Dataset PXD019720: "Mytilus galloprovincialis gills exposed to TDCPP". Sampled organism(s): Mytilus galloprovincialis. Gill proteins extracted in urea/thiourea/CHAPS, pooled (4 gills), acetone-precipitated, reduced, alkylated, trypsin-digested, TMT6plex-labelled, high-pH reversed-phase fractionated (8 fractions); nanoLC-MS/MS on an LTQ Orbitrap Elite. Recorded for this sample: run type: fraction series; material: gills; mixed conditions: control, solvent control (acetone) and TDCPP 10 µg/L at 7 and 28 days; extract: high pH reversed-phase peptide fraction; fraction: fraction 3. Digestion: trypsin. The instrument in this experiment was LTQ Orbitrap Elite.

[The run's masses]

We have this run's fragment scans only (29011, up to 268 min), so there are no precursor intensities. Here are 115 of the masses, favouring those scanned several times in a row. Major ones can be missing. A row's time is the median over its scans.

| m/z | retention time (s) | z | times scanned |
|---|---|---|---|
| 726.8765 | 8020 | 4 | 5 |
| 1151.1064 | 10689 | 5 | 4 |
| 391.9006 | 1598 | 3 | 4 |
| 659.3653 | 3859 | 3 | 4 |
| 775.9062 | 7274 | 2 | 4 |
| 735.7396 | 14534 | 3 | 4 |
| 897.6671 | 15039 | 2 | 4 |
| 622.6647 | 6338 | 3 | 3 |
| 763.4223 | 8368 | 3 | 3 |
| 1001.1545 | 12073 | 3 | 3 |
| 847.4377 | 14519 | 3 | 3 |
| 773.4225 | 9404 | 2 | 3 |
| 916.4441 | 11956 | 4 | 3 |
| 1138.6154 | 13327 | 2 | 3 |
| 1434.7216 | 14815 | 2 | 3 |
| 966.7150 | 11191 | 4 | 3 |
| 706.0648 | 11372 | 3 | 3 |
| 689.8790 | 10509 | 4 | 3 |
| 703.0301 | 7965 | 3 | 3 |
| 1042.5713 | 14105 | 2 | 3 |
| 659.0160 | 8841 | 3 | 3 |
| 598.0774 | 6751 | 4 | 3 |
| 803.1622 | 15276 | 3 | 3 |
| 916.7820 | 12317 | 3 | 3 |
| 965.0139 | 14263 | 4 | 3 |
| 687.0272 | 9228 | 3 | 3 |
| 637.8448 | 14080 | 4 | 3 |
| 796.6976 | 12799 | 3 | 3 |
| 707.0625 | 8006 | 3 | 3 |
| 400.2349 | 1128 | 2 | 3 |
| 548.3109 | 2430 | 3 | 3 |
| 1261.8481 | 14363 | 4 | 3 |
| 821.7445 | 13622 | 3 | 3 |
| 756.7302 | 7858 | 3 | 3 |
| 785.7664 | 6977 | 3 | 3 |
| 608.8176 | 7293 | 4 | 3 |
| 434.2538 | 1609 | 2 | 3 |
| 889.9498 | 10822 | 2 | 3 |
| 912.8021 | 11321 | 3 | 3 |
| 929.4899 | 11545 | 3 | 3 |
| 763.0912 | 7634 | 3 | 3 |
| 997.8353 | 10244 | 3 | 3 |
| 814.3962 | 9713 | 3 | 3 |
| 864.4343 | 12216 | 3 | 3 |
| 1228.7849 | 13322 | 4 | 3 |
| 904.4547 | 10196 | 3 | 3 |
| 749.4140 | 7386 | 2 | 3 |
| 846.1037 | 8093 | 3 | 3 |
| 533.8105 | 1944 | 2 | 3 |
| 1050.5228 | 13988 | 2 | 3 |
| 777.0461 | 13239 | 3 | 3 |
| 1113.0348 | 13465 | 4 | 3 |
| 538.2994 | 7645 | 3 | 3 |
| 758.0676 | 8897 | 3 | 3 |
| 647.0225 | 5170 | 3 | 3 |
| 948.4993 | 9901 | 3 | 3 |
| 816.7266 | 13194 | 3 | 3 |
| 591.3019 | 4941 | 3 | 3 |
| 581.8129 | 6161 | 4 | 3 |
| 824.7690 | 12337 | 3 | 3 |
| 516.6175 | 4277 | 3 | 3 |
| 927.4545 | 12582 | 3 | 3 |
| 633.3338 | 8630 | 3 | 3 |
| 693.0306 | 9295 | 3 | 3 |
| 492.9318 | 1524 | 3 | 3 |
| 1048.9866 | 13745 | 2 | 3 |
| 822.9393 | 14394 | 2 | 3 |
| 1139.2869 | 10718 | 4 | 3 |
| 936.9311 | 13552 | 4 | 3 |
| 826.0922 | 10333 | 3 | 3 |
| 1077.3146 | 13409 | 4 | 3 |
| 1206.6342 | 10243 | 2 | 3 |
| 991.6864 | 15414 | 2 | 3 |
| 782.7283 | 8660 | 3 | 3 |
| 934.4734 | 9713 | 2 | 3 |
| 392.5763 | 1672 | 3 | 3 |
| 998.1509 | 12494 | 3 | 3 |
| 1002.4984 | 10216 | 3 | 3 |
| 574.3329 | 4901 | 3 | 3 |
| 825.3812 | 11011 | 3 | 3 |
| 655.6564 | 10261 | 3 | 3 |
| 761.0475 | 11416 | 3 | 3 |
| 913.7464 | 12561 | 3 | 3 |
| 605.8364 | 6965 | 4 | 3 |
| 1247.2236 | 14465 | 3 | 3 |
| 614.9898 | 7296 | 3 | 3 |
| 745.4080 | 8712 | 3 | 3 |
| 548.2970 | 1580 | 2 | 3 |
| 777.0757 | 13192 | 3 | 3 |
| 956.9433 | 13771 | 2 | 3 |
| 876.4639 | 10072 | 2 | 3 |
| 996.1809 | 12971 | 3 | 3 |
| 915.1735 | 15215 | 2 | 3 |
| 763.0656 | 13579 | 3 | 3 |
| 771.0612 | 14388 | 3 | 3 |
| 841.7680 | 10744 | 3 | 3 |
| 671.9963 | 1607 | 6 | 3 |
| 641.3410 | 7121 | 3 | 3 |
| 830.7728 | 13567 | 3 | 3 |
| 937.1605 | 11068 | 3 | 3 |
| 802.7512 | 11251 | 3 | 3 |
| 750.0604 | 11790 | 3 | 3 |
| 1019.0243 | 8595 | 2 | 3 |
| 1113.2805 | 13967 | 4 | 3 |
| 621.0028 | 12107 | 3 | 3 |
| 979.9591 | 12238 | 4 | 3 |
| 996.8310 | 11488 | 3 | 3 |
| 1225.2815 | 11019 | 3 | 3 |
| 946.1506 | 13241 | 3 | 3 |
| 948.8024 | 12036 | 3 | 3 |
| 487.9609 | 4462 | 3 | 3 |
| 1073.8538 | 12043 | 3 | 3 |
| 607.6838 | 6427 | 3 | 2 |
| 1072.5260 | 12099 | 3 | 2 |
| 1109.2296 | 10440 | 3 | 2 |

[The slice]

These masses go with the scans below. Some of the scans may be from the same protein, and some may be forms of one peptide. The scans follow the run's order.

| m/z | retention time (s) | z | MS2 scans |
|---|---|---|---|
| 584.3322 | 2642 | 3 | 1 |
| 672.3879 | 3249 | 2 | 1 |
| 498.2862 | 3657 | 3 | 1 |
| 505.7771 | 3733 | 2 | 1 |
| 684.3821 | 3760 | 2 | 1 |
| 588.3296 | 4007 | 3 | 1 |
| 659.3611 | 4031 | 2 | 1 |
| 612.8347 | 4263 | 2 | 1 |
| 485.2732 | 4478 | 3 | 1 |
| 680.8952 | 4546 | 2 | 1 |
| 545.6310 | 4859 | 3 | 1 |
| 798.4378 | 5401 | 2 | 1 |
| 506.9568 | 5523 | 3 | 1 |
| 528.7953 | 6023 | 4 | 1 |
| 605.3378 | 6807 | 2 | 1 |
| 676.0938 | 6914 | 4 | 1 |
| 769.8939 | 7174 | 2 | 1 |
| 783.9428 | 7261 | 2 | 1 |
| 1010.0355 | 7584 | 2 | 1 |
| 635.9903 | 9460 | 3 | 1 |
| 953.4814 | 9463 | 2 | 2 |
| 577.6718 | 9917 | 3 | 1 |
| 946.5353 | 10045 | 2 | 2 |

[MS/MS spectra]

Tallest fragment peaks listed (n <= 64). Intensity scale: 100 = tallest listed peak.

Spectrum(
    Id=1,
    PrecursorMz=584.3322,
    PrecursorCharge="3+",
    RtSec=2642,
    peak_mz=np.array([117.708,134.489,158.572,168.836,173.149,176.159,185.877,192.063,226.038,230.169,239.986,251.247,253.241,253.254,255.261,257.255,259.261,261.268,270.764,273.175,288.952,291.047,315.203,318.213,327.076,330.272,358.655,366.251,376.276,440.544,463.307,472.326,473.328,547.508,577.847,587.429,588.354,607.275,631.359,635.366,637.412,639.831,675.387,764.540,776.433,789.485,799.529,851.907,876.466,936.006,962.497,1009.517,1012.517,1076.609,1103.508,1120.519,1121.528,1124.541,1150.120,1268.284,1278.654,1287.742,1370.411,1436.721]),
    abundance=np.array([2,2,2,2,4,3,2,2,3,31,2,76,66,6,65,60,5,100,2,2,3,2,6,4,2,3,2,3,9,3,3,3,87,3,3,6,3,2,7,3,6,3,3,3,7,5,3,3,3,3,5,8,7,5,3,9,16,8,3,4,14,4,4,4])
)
Assigned peaks: 230.169 is intact tag, 376.276 is y1, 473.328 is y2, 587.429 is b1, 588.354 is y3, 639.831 is b8++, 675.387 is y4, 776.433 is y5, 789.485 is b3, 962.497 is y7, 1278.654 is b8
Top candidate: (tmt)-K(tmt)SDGETSDPK(tmt)
Chance of being right: 99%
Source protein: Nuclear factor NF-kappa-B p105 subunit (MGAL_10B094144, A0A8B6CIP6)

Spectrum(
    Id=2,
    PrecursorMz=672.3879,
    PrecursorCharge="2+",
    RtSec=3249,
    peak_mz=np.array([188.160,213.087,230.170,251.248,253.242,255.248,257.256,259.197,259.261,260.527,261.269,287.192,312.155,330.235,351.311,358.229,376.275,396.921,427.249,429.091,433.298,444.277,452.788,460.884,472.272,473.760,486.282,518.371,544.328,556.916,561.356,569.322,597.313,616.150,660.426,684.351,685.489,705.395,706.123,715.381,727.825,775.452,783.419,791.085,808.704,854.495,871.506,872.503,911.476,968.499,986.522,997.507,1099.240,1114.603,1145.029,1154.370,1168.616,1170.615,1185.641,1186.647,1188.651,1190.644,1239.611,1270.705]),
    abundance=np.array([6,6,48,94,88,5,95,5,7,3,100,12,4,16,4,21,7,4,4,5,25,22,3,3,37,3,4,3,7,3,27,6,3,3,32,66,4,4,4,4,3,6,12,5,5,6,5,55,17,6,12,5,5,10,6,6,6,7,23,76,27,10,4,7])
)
Assigned peaks: 230.170 is intact tag, 259.197 is a1, 287.192 is b1, 312.155 is internal PDV, 330.235 is a2, 358.229 is b2, 376.275 is y1, 433.298 is y2, 444.277 is a3, 472.272 is b3, 544.328 is y3-NH3, 561.356 is y3, 569.322 is b4, 660.426 is y4, 684.351 is b5, 775.452 is y5, 783.419 is b6, 854.495 is y6-H2O, 872.503 is y6, 911.476 is b7, 968.499 is b8
Top candidate: (tmt)-GANPDVQGK(tmt)
Chance of being right: 99%
Source protein: Ankyrin (MGAL_10B052103, A0A8B6H9A3)

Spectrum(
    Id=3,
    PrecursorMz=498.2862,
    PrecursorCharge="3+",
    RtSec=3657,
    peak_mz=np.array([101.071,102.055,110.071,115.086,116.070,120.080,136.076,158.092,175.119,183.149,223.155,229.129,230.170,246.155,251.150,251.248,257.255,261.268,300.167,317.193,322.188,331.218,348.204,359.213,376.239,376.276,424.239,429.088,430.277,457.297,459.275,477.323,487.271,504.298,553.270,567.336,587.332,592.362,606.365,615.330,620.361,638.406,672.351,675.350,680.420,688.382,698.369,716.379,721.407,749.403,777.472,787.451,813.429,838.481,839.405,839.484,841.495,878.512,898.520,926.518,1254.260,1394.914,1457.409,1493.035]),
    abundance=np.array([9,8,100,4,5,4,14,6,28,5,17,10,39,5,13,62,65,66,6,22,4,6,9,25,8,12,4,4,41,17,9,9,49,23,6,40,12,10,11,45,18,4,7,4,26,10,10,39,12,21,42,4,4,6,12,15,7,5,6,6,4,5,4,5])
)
Assigned peaks: 101.071 is Imm-Q, 102.055 is Imm-E, 110.071 is Imm-H, 158.092 is y1-NH3, 175.119 is y1, 223.155 is internal LH-CO, 229.129 is y2-NH3, 230.170 is intact tag, 246.155 is y2, 251.150 is internal LH, 300.167 is y3-NH3, 317.193 is y3, 322.188 is internal HIA, 331.218 is a1, 348.204 is internal PLH, 359.213 is b1, 430.277 is y4, 459.275 is a2, 487.271 is b2, 567.336 is y5, 587.332 is a3, 615.330 is b3, 680.420 is y6, 688.382 is a4, 698.369 is b4-H2O, 716.379 is b4, 777.472 is y7, 813.429 is b5, 878.512 is y8, 898.520 is a6, 926.518 is b6
Top candidate: (tmt)-EQQTPLHIAAR
Chance of being right: 99%
Source protein: Ankyrin (MGAL_10B052103, A0A8B6H9A3)

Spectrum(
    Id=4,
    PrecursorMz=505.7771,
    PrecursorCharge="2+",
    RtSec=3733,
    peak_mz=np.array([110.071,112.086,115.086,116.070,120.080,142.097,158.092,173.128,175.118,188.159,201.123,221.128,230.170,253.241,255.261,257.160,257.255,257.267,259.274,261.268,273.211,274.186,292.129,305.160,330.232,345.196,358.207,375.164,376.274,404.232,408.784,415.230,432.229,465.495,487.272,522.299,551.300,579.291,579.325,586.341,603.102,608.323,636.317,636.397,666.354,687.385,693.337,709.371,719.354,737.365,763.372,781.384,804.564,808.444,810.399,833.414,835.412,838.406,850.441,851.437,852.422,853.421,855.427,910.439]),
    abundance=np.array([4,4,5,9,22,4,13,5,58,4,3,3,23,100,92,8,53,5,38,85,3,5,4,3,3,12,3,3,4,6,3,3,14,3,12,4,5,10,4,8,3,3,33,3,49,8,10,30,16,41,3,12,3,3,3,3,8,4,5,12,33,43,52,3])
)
Assigned peaks: 112.086 is Imm-R-NH3, 120.080 is Imm-F, 158.092 is y1-NH3, 175.118 is y1, 230.170 is intact tag, 257.160 is y2-NH3, 274.186 is y2, 292.129 is internal SFG, 345.196 is b1, 358.207 is y3-NH3, 404.232 is a2, 415.230 is y4-NH3, 432.229 is b2, 551.300 is a3, 579.291 is b3, 579.325 is y5, 608.323 is a4, 636.317 is b4, 666.354 is y6, 709.371 is a5, 719.354 is b5-H2O, 737.365 is b5
Top candidate: (tmt)-DSFGTVR
Chance of being right: 99%
Source protein: Uncharacterized protein (MGAL_10B026612, A0A8B6GEI5)

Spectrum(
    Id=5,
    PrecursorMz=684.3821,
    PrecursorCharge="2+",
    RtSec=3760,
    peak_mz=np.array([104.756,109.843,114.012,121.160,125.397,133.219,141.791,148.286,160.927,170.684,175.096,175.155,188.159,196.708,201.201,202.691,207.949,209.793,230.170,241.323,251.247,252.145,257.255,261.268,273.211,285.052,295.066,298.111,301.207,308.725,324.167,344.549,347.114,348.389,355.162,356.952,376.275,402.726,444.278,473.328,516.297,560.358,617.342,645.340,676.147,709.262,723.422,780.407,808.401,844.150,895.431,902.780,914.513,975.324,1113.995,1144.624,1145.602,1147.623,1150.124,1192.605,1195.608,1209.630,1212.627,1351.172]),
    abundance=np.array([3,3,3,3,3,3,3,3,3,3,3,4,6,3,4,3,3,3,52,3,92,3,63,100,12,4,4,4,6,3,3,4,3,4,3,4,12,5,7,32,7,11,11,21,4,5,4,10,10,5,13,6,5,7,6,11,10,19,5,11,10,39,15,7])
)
Assigned peaks: 230.170 is intact tag, 273.211 is a1, 301.207 is b1, 376.275 is y1, 473.328 is y2, 516.297 is b4, 560.358 is y3, 617.342 is a5, 645.340 is b5, 723.422 is y4, 780.407 is a6, 808.401 is b6, 895.431 is b7
Top candidate: (tmt)-AGGTEYSPK(tmt)
Chance of being right: 99%
Source protein: Aubergine (MGAL_10B073040, A0A8B6G8F3)

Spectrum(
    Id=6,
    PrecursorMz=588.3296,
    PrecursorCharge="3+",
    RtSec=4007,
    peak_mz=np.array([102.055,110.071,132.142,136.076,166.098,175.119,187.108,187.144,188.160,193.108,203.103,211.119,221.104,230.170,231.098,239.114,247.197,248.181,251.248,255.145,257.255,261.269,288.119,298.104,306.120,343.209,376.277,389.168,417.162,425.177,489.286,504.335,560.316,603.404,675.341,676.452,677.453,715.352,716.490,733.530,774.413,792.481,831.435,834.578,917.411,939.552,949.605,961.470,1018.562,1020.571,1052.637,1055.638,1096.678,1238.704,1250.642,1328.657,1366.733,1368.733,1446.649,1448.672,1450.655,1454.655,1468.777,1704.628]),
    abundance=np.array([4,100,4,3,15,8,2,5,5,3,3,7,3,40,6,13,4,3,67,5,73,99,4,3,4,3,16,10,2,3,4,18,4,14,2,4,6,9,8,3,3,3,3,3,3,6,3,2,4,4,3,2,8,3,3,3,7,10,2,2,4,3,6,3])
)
Assigned peaks: 102.055 is Imm-E, 110.071 is Imm-H, 211.119 is a2, 221.104 is b2-H2O, 230.170 is intact tag, 239.114 is b2, 288.119 is internal TEG, 376.277 is y1, 417.162 is internal TEGE, 425.177 is b4, 733.530 is y2, 834.578 is y3, 949.605 is y4, 1096.678 is y5
Top candidate: HTEGEIFDTK(tmt)K(tmt)
Chance of being right: 95%
Source protein: Large ribosomal subunit protein eL6 (MGAL_10B089532, A0A8B6EI40)

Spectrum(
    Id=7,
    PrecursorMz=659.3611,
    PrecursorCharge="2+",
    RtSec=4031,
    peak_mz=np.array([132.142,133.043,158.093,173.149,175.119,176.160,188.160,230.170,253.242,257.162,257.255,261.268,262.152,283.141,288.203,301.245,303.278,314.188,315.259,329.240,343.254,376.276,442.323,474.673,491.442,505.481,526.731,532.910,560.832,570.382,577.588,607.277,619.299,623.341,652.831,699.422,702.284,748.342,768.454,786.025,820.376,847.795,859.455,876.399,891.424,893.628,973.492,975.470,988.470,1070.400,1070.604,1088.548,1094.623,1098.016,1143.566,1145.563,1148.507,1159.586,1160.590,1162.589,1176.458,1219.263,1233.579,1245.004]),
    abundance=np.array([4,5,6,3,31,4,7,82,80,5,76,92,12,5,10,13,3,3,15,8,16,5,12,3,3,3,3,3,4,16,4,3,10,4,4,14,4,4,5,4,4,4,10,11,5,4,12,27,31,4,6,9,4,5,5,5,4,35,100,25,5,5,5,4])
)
Assigned peaks: 133.043 is Imm-C(cam), 158.093 is y1-NH3, 175.119 is y1, 230.170 is intact tag, 257.162 is y2-NH3, 315.259 is a1, 343.254 is b1, 442.323 is b2, 570.382 is b3, 619.299 is y5, 699.422 is b4, 748.342 is y6, 859.455 is b5, 876.399 is y7, 973.492 is b6, 975.470 is y8
Top candidate: (tmt)-IVQEC(cam)NAVR
Chance of being right: 99%
Source protein: Catenin alpha-like (AM593_09230, A0A3L5TRQ9)

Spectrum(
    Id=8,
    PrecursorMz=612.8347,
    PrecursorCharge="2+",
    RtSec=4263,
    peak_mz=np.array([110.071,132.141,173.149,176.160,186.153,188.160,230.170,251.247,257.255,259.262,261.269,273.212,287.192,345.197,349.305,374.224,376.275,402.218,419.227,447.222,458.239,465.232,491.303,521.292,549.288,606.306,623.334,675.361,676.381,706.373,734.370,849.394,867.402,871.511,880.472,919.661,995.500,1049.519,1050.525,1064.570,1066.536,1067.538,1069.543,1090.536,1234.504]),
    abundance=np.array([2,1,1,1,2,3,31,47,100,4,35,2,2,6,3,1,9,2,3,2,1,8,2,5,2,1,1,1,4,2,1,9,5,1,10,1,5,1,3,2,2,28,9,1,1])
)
Assigned peaks: 230.170 is intact tag, 345.197 is b1, 374.224 is a2, 376.275 is y1, 402.218 is b2, 491.303 is y2, 521.292 is a3, 549.288 is b3, 606.306 is b4, 676.381 is y4, 706.373 is a5, 734.370 is b5, 849.394 is b6, 880.472 is y6
Top candidate: (tmt)-DGFGQDK(tmt)
Chance of being right: 90%
Source protein: Uncharacterized protein (MGAL_10B004155, A0A8B6H9Y8)

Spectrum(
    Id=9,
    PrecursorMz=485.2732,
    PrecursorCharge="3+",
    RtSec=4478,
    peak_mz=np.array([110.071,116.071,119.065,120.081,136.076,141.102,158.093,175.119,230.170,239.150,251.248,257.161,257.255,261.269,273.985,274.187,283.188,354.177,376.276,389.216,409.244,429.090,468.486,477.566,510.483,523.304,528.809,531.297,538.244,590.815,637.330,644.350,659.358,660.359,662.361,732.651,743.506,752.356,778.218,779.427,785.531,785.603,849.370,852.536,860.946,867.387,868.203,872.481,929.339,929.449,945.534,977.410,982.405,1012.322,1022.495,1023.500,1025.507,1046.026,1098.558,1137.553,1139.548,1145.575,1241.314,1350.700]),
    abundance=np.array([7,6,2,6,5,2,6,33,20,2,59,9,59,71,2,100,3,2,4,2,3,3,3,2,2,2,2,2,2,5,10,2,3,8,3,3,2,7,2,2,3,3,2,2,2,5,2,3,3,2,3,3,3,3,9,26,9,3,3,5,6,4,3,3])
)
Assigned peaks: 120.081 is Imm-F, 158.093 is y1-NH3, 175.119 is y1, 230.170 is intact tag, 257.161 is y2-NH3, 274.187 is y2, 389.216 is y3, 409.244 is b3++, 590.815 is b6++, 637.330 is y5, 752.356 is y6, 849.370 is y7-H2O, 867.387 is y7
Top candidate: (tmt)-K(tmt)DDFTDVR
Chance of being right: 99%
Source protein: Uncharacterized protein (MGAL_10B068436, A0A8B6HIH3)

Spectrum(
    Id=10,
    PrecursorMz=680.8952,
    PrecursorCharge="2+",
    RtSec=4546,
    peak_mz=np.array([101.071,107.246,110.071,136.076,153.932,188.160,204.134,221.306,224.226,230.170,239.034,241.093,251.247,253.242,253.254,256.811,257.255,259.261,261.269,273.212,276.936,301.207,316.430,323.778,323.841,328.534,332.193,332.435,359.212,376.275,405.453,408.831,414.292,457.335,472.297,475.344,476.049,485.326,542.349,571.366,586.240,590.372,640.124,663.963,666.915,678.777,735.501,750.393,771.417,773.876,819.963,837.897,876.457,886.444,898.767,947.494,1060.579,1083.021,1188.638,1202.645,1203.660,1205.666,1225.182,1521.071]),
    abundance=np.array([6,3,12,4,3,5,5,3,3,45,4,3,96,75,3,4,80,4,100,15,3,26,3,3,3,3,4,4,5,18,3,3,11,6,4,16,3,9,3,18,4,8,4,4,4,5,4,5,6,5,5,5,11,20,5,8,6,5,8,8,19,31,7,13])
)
Assigned peaks: 230.170 is intact tag, 273.212 is a1, 301.207 is b1, 376.275 is y1, 414.292 is b2, 457.335 is a3, 475.344 is y2, 485.326 is b3, 542.349 is b4, 590.372 is y3, 771.417 is b6, 876.457 is y6, 886.444 is b7, 947.494 is y7, 1060.579 is y8
Top candidate: (tmt)-ALAGNDDVK(tmt)
Chance of being right: 99%
Source protein: Armadillo repeat-containing protein 6 (MGAL_10B009635, A0A8B6HU75)

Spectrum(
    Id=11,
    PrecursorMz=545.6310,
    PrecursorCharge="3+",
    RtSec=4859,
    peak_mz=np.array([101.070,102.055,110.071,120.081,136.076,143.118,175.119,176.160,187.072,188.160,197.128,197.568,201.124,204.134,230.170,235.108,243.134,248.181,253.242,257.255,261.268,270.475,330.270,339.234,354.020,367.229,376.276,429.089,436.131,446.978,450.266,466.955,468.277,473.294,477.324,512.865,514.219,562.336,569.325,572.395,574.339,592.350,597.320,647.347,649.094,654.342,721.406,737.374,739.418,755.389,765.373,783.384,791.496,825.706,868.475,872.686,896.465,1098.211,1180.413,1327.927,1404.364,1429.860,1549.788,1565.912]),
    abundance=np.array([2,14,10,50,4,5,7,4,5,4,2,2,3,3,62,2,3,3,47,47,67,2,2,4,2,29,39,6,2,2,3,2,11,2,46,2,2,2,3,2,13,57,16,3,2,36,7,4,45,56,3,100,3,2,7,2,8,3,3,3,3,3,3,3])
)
Assigned peaks: 102.055 is Imm-E, 110.071 is Imm-H, 120.081 is Imm-F, 187.072 is internal EG, 230.170 is intact tag, 243.134 is internal EI, 339.234 is a1, 367.229 is b1, 376.276 is y1, 450.266 is b2-H2O, 468.277 is b2, 477.324 is y2, 569.325 is a3, 574.339 is y3-H2O, 592.350 is y3, 597.320 is b3, 654.342 is b4, 721.406 is y4-H2O, 739.418 is y4, 755.389 is a5, 765.373 is b5-H2O, 783.384 is b5, 868.475 is a6, 896.465 is b6
Top candidate: (tmt)-HTEGEIFDTK(tmt)
Chance of being right: 99%
Source protein: Large ribosomal subunit protein eL6 (MGAL_10B089532, A0A8B6EI40)

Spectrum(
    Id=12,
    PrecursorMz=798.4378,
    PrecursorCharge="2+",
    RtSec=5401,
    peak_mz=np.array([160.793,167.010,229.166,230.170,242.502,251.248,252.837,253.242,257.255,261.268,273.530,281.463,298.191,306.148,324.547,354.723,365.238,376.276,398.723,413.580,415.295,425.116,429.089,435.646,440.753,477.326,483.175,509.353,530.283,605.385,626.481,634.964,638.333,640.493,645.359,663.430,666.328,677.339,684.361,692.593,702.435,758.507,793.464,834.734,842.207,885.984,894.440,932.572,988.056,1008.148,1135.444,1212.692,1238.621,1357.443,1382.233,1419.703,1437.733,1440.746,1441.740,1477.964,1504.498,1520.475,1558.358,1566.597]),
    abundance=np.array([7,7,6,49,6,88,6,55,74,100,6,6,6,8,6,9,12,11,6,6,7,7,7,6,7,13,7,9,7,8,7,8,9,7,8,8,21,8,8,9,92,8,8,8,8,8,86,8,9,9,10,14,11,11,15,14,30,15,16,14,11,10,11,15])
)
Assigned peaks: 230.170 is intact tag, 365.238 is a1, 376.276 is y1, 477.326 is y2, 605.385 is y3, 638.333 is a4, 666.328 is b4, 702.435 is y4, 894.440 is b6
Top candidate: (tmt)-YGSEIDPQTK(tmt)
Chance of being right: 98%
Source protein: Ankyrin (MGAL_10B052103, A0A8B6H9A3)

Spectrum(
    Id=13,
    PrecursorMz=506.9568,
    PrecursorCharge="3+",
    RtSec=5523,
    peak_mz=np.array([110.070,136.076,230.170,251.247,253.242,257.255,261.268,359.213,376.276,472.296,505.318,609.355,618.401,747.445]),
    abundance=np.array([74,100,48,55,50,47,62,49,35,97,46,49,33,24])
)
Assigned peaks: 110.070 is Imm-H, 136.076 is Imm-Y, 230.170 is intact tag, 359.213 is b1, 376.276 is y1, 472.296 is b2, 505.318 is y2, 609.355 is b3, 618.401 is y3, 747.445 is y4
Top candidate: (tmt)-ELHYEIEK(tmt)
Chance of being right: 98%
Source protein: Sarcolemmal membrane-associated protein (MGAL_10B075271, A0A8B6FWP6)

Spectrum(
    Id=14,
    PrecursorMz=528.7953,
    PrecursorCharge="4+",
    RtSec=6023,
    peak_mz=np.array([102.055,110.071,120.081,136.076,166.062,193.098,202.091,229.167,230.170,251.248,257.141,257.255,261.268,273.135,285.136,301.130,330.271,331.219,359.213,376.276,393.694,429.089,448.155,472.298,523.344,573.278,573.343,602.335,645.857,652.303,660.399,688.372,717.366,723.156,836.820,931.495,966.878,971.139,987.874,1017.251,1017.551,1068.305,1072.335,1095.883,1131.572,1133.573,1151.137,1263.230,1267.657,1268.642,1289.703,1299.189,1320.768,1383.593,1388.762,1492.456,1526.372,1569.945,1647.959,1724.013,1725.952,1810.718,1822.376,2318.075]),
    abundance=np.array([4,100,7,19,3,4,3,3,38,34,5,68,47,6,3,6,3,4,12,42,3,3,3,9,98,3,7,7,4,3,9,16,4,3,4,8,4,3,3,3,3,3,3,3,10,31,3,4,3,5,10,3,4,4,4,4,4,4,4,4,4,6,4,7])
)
Assigned peaks: 102.055 is Imm-E, 110.071 is Imm-H, 120.081 is Imm-F, 136.076 is Imm-Y, 230.170 is intact tag, 257.141 is internal HF-CO, 273.135 is internal YH-CO, 285.136 is internal HF, 301.130 is internal YH, 331.219 is a1, 359.213 is b1, 376.276 is y1, 472.298 is b2, 523.344 is y2, 573.343 is b3, 602.335 is internal DK(tmt)E, 660.399 is y3, 688.372 is b4, 717.366 is internal DK(tmt)ED, 1289.703 is b7
Top candidate: (tmt)-ELTDK(tmt)EDYHFK(tmt)
Chance of being right: 99%
Source protein: Uncharacterized protein (MGAL_10B004155, A0A8B6H9Y8)

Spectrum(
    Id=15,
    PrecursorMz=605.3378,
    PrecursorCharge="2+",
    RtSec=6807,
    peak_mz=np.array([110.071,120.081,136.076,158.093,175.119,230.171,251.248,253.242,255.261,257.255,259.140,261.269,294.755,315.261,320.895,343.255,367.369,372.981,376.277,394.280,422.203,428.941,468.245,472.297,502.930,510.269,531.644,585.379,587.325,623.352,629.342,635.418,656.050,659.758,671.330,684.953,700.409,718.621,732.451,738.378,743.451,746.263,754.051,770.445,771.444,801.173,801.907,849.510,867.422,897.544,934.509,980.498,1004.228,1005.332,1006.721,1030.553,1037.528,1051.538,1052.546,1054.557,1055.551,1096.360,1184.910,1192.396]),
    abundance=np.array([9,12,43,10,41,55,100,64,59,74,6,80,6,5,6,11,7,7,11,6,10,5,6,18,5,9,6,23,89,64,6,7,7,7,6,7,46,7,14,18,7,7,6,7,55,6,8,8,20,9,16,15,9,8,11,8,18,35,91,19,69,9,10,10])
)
Assigned peaks: 136.076 is Imm-Y, 158.093 is y1-NH3, 175.119 is y1, 230.171 is intact tag, 259.140 is y2-NH3, 315.261 is a1, 343.255 is b1, 422.203 is y3-NH3, 472.297 is b2, 510.269 is y4, 587.325 is b3, 623.352 is y5, 700.409 is b4, 738.378 is y6, 743.451 is a5, 771.444 is b5, 867.422 is y7, 934.509 is b6
Top candidate: (tmt)-LEDLAYTR
Chance of being right: 99%
Source protein: Acyclic terpene utilisation N-terminal domain-containing protein (MGAL_10B047402, A0A8B6HD83)

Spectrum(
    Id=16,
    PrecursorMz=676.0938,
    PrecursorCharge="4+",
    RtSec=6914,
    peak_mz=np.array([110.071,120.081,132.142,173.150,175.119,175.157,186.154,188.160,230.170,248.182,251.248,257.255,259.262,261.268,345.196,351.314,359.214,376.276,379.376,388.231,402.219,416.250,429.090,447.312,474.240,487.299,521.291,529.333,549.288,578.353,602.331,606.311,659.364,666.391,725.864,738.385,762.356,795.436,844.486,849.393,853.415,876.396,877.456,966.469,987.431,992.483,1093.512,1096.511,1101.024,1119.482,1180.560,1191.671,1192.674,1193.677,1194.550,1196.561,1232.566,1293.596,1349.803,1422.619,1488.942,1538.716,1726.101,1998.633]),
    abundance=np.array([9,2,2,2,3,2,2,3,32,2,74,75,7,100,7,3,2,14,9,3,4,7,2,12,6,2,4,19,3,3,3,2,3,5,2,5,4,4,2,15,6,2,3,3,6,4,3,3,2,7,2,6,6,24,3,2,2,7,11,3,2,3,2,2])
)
Compared with scan 8, the neutral mass is about 1476.69 Da heavier. The peaks in common include that scan's b1, b2, b3, b4, b6 and y1.
Assigned peaks: 120.081 is Imm-F, 230.170 is intact tag, 345.196 is b1, 376.276 is y1, 402.219 is b2, 447.312 is y2, 521.291 is a3, 549.288 is b3, 578.353 is y3, 606.311 is b4, 725.864 is b9++, 738.385 is y4, 849.393 is b6, 853.415 is y5, 992.483 is y6-NH3
Top candidate: (tmt)-DGFGQDK(tmt)EDEIRDC(cam)MAK(tmt)
Chance of being right: 90%
Source protein: Uncharacterized protein (MGAL_10B004155, A0A8B6H9Y8)

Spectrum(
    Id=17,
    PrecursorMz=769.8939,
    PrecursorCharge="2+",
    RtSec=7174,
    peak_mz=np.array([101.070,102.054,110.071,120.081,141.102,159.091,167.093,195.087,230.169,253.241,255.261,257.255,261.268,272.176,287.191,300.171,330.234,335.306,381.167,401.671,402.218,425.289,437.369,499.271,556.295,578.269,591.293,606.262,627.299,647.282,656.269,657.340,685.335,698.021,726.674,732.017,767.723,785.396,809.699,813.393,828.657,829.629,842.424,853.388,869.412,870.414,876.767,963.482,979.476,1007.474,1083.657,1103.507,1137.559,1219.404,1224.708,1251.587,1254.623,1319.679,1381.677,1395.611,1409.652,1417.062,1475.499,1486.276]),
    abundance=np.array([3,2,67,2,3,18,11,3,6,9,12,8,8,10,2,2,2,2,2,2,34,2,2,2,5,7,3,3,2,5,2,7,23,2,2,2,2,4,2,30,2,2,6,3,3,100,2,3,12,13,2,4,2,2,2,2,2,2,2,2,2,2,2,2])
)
Assigned peaks: 101.070 is Imm-Q, 102.054 is y1-H2O, 110.071 is Imm-H, 159.091 is Imm-W, 167.093 is internal GH-CO, 195.087 is internal GH, 230.169 is intact tag, 272.176 is internal WI-CO, 287.191 is b1, 300.171 is internal WI, 381.167 is internal GHW, 402.218 is b2, 499.271 is b3, 556.295 is b4, 606.262 is internal PGEQGH, 657.340 is a5, 685.335 is b5, 785.396 is a6, 813.393 is b6, 842.424 is a7, 853.388 is b7-NH3, 870.414 is b7, 979.476 is a8, 1007.474 is b8, 1137.559 is y10
Top candidate: (tmt)-GDPGEQGHWIIT
Chance of being right: 99%
Source protein: Uncharacterized protein (MGAL_10B026612, A0A8B6GEI5)

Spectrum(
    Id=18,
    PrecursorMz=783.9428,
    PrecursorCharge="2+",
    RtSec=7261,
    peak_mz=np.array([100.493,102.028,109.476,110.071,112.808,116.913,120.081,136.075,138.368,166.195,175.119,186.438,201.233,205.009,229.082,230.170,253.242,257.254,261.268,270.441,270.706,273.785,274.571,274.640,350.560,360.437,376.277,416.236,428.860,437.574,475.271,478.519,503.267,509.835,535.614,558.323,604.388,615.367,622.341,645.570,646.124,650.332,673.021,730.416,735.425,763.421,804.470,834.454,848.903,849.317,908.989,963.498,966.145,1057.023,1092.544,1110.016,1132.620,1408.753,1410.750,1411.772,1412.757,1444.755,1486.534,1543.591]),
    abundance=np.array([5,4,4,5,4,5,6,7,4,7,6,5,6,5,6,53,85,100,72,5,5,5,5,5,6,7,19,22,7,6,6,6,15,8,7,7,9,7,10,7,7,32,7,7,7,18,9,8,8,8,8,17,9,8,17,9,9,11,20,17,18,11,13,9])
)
Assigned peaks: 120.081 is Imm-F, 230.170 is intact tag, 376.277 is y1, 416.236 is b2, 475.271 is a3, 503.267 is b3, 604.388 is y3, 622.341 is a4, 650.332 is b4, 735.425 is a5, 763.421 is b5, 804.470 is y5, 834.454 is b6, 963.498 is b7, 1092.544 is b8
Top candidate: (tmt)-GESFIAEEVK(tmt)
Chance of being right: 99%
Source protein: Endoplasmic reticulum resident protein 29 (MGAL_10B002933, A0A8B6FHR2)

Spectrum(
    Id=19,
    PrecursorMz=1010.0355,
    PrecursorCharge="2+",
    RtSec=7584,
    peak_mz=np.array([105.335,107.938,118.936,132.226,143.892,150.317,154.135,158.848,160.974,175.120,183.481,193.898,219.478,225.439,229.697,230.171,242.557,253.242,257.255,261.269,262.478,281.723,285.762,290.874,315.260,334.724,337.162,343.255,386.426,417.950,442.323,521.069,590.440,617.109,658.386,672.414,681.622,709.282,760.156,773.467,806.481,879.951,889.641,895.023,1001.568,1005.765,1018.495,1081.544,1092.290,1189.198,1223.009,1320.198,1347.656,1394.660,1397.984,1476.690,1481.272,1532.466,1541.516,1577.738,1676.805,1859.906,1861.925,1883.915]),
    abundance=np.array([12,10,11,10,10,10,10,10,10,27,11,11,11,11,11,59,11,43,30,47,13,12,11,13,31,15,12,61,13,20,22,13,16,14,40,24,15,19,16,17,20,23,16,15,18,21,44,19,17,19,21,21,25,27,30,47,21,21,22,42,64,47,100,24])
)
Assigned peaks: 175.120 is y1, 230.171 is intact tag, 315.260 is a1, 343.255 is b1, 442.323 is b2, 658.386 is y6, 672.414 is b4, 773.467 is b5, 1001.568 is b7, 1018.495 is y9, 1347.656 is y12, 1476.690 is y13, 1577.738 is y14, 1676.805 is y15
Top candidate: (tmt)-LVTETVEAC(cam)EPTSVVR
Chance of being right: 99%
Source protein: 3'(2'),5'-bisphosphate nucleotidase 1 (MGAL_10B044150, A0A8B6HIA5)

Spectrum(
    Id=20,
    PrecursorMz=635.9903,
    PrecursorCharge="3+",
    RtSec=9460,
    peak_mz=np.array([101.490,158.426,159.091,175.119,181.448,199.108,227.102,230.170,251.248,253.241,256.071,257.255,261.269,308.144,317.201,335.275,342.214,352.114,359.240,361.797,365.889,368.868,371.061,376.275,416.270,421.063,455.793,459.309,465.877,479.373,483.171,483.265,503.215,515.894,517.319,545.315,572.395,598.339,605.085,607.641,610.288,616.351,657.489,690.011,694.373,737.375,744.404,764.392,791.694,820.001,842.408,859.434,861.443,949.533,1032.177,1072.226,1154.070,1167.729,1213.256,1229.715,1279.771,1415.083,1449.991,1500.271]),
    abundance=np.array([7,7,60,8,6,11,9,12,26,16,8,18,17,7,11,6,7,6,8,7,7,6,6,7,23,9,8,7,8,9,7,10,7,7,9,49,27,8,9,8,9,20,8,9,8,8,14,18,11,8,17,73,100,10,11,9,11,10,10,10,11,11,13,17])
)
Assigned peaks: 159.091 is Imm-W, 175.119 is y1, 199.108 is internal PE-CO, 227.102 is internal PE, 230.170 is intact tag, 317.201 is b1, 342.214 is y3-NH3, 359.240 is y3, 416.270 is b2, 503.215 is internal PEFE, 517.319 is a3, 545.315 is b3, 598.339 is b4-H2O, 616.351 is b4, 744.404 is b5, 764.392 is y6, 842.408 is b6-NH3, 859.434 is b6, 861.443 is y7
Top candidate: (tmt)-SVEAQDWPEFEIAR
Chance of being right: 99%
Source protein: 3'(2'),5'-bisphosphate nucleotidase 1 (MGAL_10B044150, A0A8B6HIA5)

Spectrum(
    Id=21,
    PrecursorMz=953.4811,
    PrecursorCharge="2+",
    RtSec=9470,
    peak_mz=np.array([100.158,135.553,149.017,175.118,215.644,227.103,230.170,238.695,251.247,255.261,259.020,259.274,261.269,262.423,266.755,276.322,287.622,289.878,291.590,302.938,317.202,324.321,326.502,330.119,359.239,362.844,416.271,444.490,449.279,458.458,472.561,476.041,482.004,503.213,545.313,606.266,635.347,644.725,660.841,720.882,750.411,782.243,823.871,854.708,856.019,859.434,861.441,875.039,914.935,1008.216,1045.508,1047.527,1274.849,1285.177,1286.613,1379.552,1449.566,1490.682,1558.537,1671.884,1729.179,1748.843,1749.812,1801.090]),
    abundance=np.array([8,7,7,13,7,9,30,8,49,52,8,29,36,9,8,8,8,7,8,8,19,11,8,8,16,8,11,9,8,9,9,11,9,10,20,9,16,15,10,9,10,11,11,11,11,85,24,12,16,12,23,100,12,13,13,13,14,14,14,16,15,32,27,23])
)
Same neutral mass as scan 20, at another charge and at about the same time. Shared peaks include scan 20's b1, b2, b3, b6, y1, y3 and y7.
Assigned peaks: 175.118 is y1, 230.170 is intact tag, 317.202 is b1, 359.239 is y3, 416.271 is b2, 503.213 is internal PEFE, 545.313 is b3, 635.347 is y5, 859.434 is b6, 861.441 is y7, 1045.508 is b7, 1047.527 is y8, 1490.682 is y12
Top candidate: (tmt)-SVEAQDWPEFEIAR
Chance of being right: 99%
Source protein: 3'(2'),5'-bisphosphate nucleotidase 1 (MGAL_10B044150, A0A8B6HIA5)

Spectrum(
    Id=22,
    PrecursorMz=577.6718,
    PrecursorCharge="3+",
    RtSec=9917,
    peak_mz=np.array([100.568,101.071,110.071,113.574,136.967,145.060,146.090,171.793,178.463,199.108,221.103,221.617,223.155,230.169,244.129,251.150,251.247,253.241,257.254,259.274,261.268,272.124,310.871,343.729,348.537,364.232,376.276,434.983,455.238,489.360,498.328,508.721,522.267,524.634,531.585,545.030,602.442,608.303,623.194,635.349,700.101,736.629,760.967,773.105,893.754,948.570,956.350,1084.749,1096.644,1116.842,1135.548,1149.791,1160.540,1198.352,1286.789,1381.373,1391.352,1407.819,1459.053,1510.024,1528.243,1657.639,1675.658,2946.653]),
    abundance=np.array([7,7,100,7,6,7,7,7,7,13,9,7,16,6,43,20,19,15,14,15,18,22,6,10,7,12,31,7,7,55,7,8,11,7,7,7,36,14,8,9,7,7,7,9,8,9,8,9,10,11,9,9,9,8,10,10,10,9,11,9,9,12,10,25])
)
Assigned peaks: none made
Top candidate: no reliable match

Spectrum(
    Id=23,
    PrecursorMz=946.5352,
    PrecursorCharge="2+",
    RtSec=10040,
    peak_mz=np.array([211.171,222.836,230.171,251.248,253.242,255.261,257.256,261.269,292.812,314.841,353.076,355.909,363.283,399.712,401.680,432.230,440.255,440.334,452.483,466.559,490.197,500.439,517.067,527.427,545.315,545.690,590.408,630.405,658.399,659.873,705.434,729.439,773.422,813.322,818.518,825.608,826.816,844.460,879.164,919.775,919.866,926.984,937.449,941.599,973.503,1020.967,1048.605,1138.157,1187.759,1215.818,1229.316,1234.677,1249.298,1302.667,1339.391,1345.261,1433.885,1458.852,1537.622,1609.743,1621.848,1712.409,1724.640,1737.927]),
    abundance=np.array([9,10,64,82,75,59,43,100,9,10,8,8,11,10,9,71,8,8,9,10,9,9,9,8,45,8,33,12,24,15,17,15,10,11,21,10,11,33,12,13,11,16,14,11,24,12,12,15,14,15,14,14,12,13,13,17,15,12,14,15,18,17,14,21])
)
Assigned peaks: 230.171 is intact tag, 432.230 is b2, 545.315 is b3, 590.408 is y3, 630.405 is a4, 658.399 is b4, 705.434 is y4, 729.439 is b5, 818.518 is y5, 844.460 is b6, 973.503 is b7, 1048.605 is y7, 1234.677 is y9, 1302.667 is b10
Top candidate: (tmt)-SDLLADETLDTK(tmt)L
Chance of being right: 99%
Source protein: 3'(2'),5'-bisphosphate nucleotidase 1 (MGAL_10B044150, A0A8B6HIA5)

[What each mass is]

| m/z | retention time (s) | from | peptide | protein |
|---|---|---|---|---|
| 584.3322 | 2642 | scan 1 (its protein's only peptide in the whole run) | (tmt)-K(tmt)SDGETSDPK(tmt) | Nuclear factor NF-kappa-B p105 subunit (A0A8B6CIP6) (rests on one peptide) |
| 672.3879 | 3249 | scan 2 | (tmt)-GANPDVQGK(tmt) | Ankyrin (A0A8B6H9A3) |
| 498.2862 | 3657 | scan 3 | (tmt)-EQQTPLHIAAR | Ankyrin (A0A8B6H9A3) |
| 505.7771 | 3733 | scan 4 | (tmt)-DSFGTVR | Uncharacterized protein (A0A8B6GEI5) |
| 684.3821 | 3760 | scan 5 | (tmt)-AGGTEYSPK(tmt) | Aubergine (A0A8B6G8F3) |
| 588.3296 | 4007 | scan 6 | HTEGEIFDTK(tmt)K(tmt) | Large ribosomal subunit protein eL6 (A0A8B6EI40) |
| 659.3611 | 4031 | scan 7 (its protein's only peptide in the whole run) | (tmt)-IVQEC(cam)NAVR | Catenin alpha-like (A0A3L5TRQ9) (rests on one peptide) |
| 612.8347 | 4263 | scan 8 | (tmt)-DGFGQDK(tmt) | Uncharacterized protein (A0A8B6H9Y8) |
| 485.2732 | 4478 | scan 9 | (tmt)-K(tmt)DDFTDVR | Uncharacterized protein (A0A8B6HIH3) |
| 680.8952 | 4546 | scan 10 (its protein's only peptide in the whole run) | (tmt)-ALAGNDDVK(tmt) | Armadillo repeat-containing protein 6 (A0A8B6HU75) (rests on one peptide) |
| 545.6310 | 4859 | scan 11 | (tmt)-HTEGEIFDTK(tmt) | Large ribosomal subunit protein eL6 (A0A8B6EI40) |
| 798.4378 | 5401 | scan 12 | (tmt)-YGSEIDPQTK(tmt) | Ankyrin (A0A8B6H9A3) |
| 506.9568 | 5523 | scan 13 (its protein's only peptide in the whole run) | (tmt)-ELHYEIEK(tmt) | Sarcolemmal membrane-associated protein (A0A8B6FWP6) (rests on one peptide) |
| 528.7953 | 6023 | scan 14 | (tmt)-ELTDK(tmt)EDYHFK(tmt) | Uncharacterized protein (A0A8B6H9Y8) |
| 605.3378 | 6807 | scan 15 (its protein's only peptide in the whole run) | (tmt)-LEDLAYTR | Acyclic terpene utilisation N-terminal domain-containing protein (A0A8B6HD83) (rests on one peptide) |
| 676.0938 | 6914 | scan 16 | (tmt)-DGFGQDK(tmt)EDEIRDC(cam)MAK(tmt) | Uncharacterized protein (A0A8B6H9Y8) |
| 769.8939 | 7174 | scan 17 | (tmt)-GDPGEQGHWIIT | Uncharacterized protein (A0A8B6GEI5) |
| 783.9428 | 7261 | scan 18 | (tmt)-GESFIAEEVK(tmt) | Endoplasmic reticulum resident protein 29 (A0A8B6FHR2) |
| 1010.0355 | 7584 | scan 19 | (tmt)-LVTETVEAC(cam)EPTSVVR | 3'(2'),5'-bisphosphate nucleotidase 1 (A0A8B6HIA5) |
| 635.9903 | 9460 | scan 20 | (tmt)-SVEAQDWPEFEIAR | 3'(2'),5'-bisphosphate nucleotidase 1 (A0A8B6HIA5) |
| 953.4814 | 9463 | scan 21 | (tmt)-SVEAQDWPEFEIAR | 3'(2'),5'-bisphosphate nucleotidase 1 (A0A8B6HIA5) |
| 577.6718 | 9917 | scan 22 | not assigned | - |
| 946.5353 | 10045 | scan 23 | (tmt)-SDLLADETLDTK(tmt)L | 3'(2'),5'-bisphosphate nucleotidase 1 (A0A8B6HIA5) |

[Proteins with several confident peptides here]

- Scans 2, 3 and 12: 3 peptides of Ankyrin (MGAL_10B052103, A0A8B6H9A3). These scans cover residues 454-464, 544-552 and 675-684 of its 1193 residues.
- Scans 4 and 17: 2 peptides of Uncharacterized protein (MGAL_10B026612, A0A8B6GEI5). These scans cover residues 428-434 and 438-449 of its 449 residues.
- Scans 6 and 11: 2 peptides of Large ribosomal subunit protein eL6 (MGAL_10B089532, A0A8B6EI40). These scans cover residues 152-162 of its 216 residues.
- Scans 8, 14 and 16: 3 peptides of Uncharacterized protein (MGAL_10B004155, A0A8B6H9Y8). These scans cover residues 42-58 and 161-171 of its 230 residues.
- Scans 19, 20, 21 and 23: 3 peptides of 3'(2'),5'-bisphosphate nucleotidase 1 (MGAL_10B044150, A0A8B6HIA5). These scans cover residues 91-106, 198-211 and 242-254 of its 254 residues.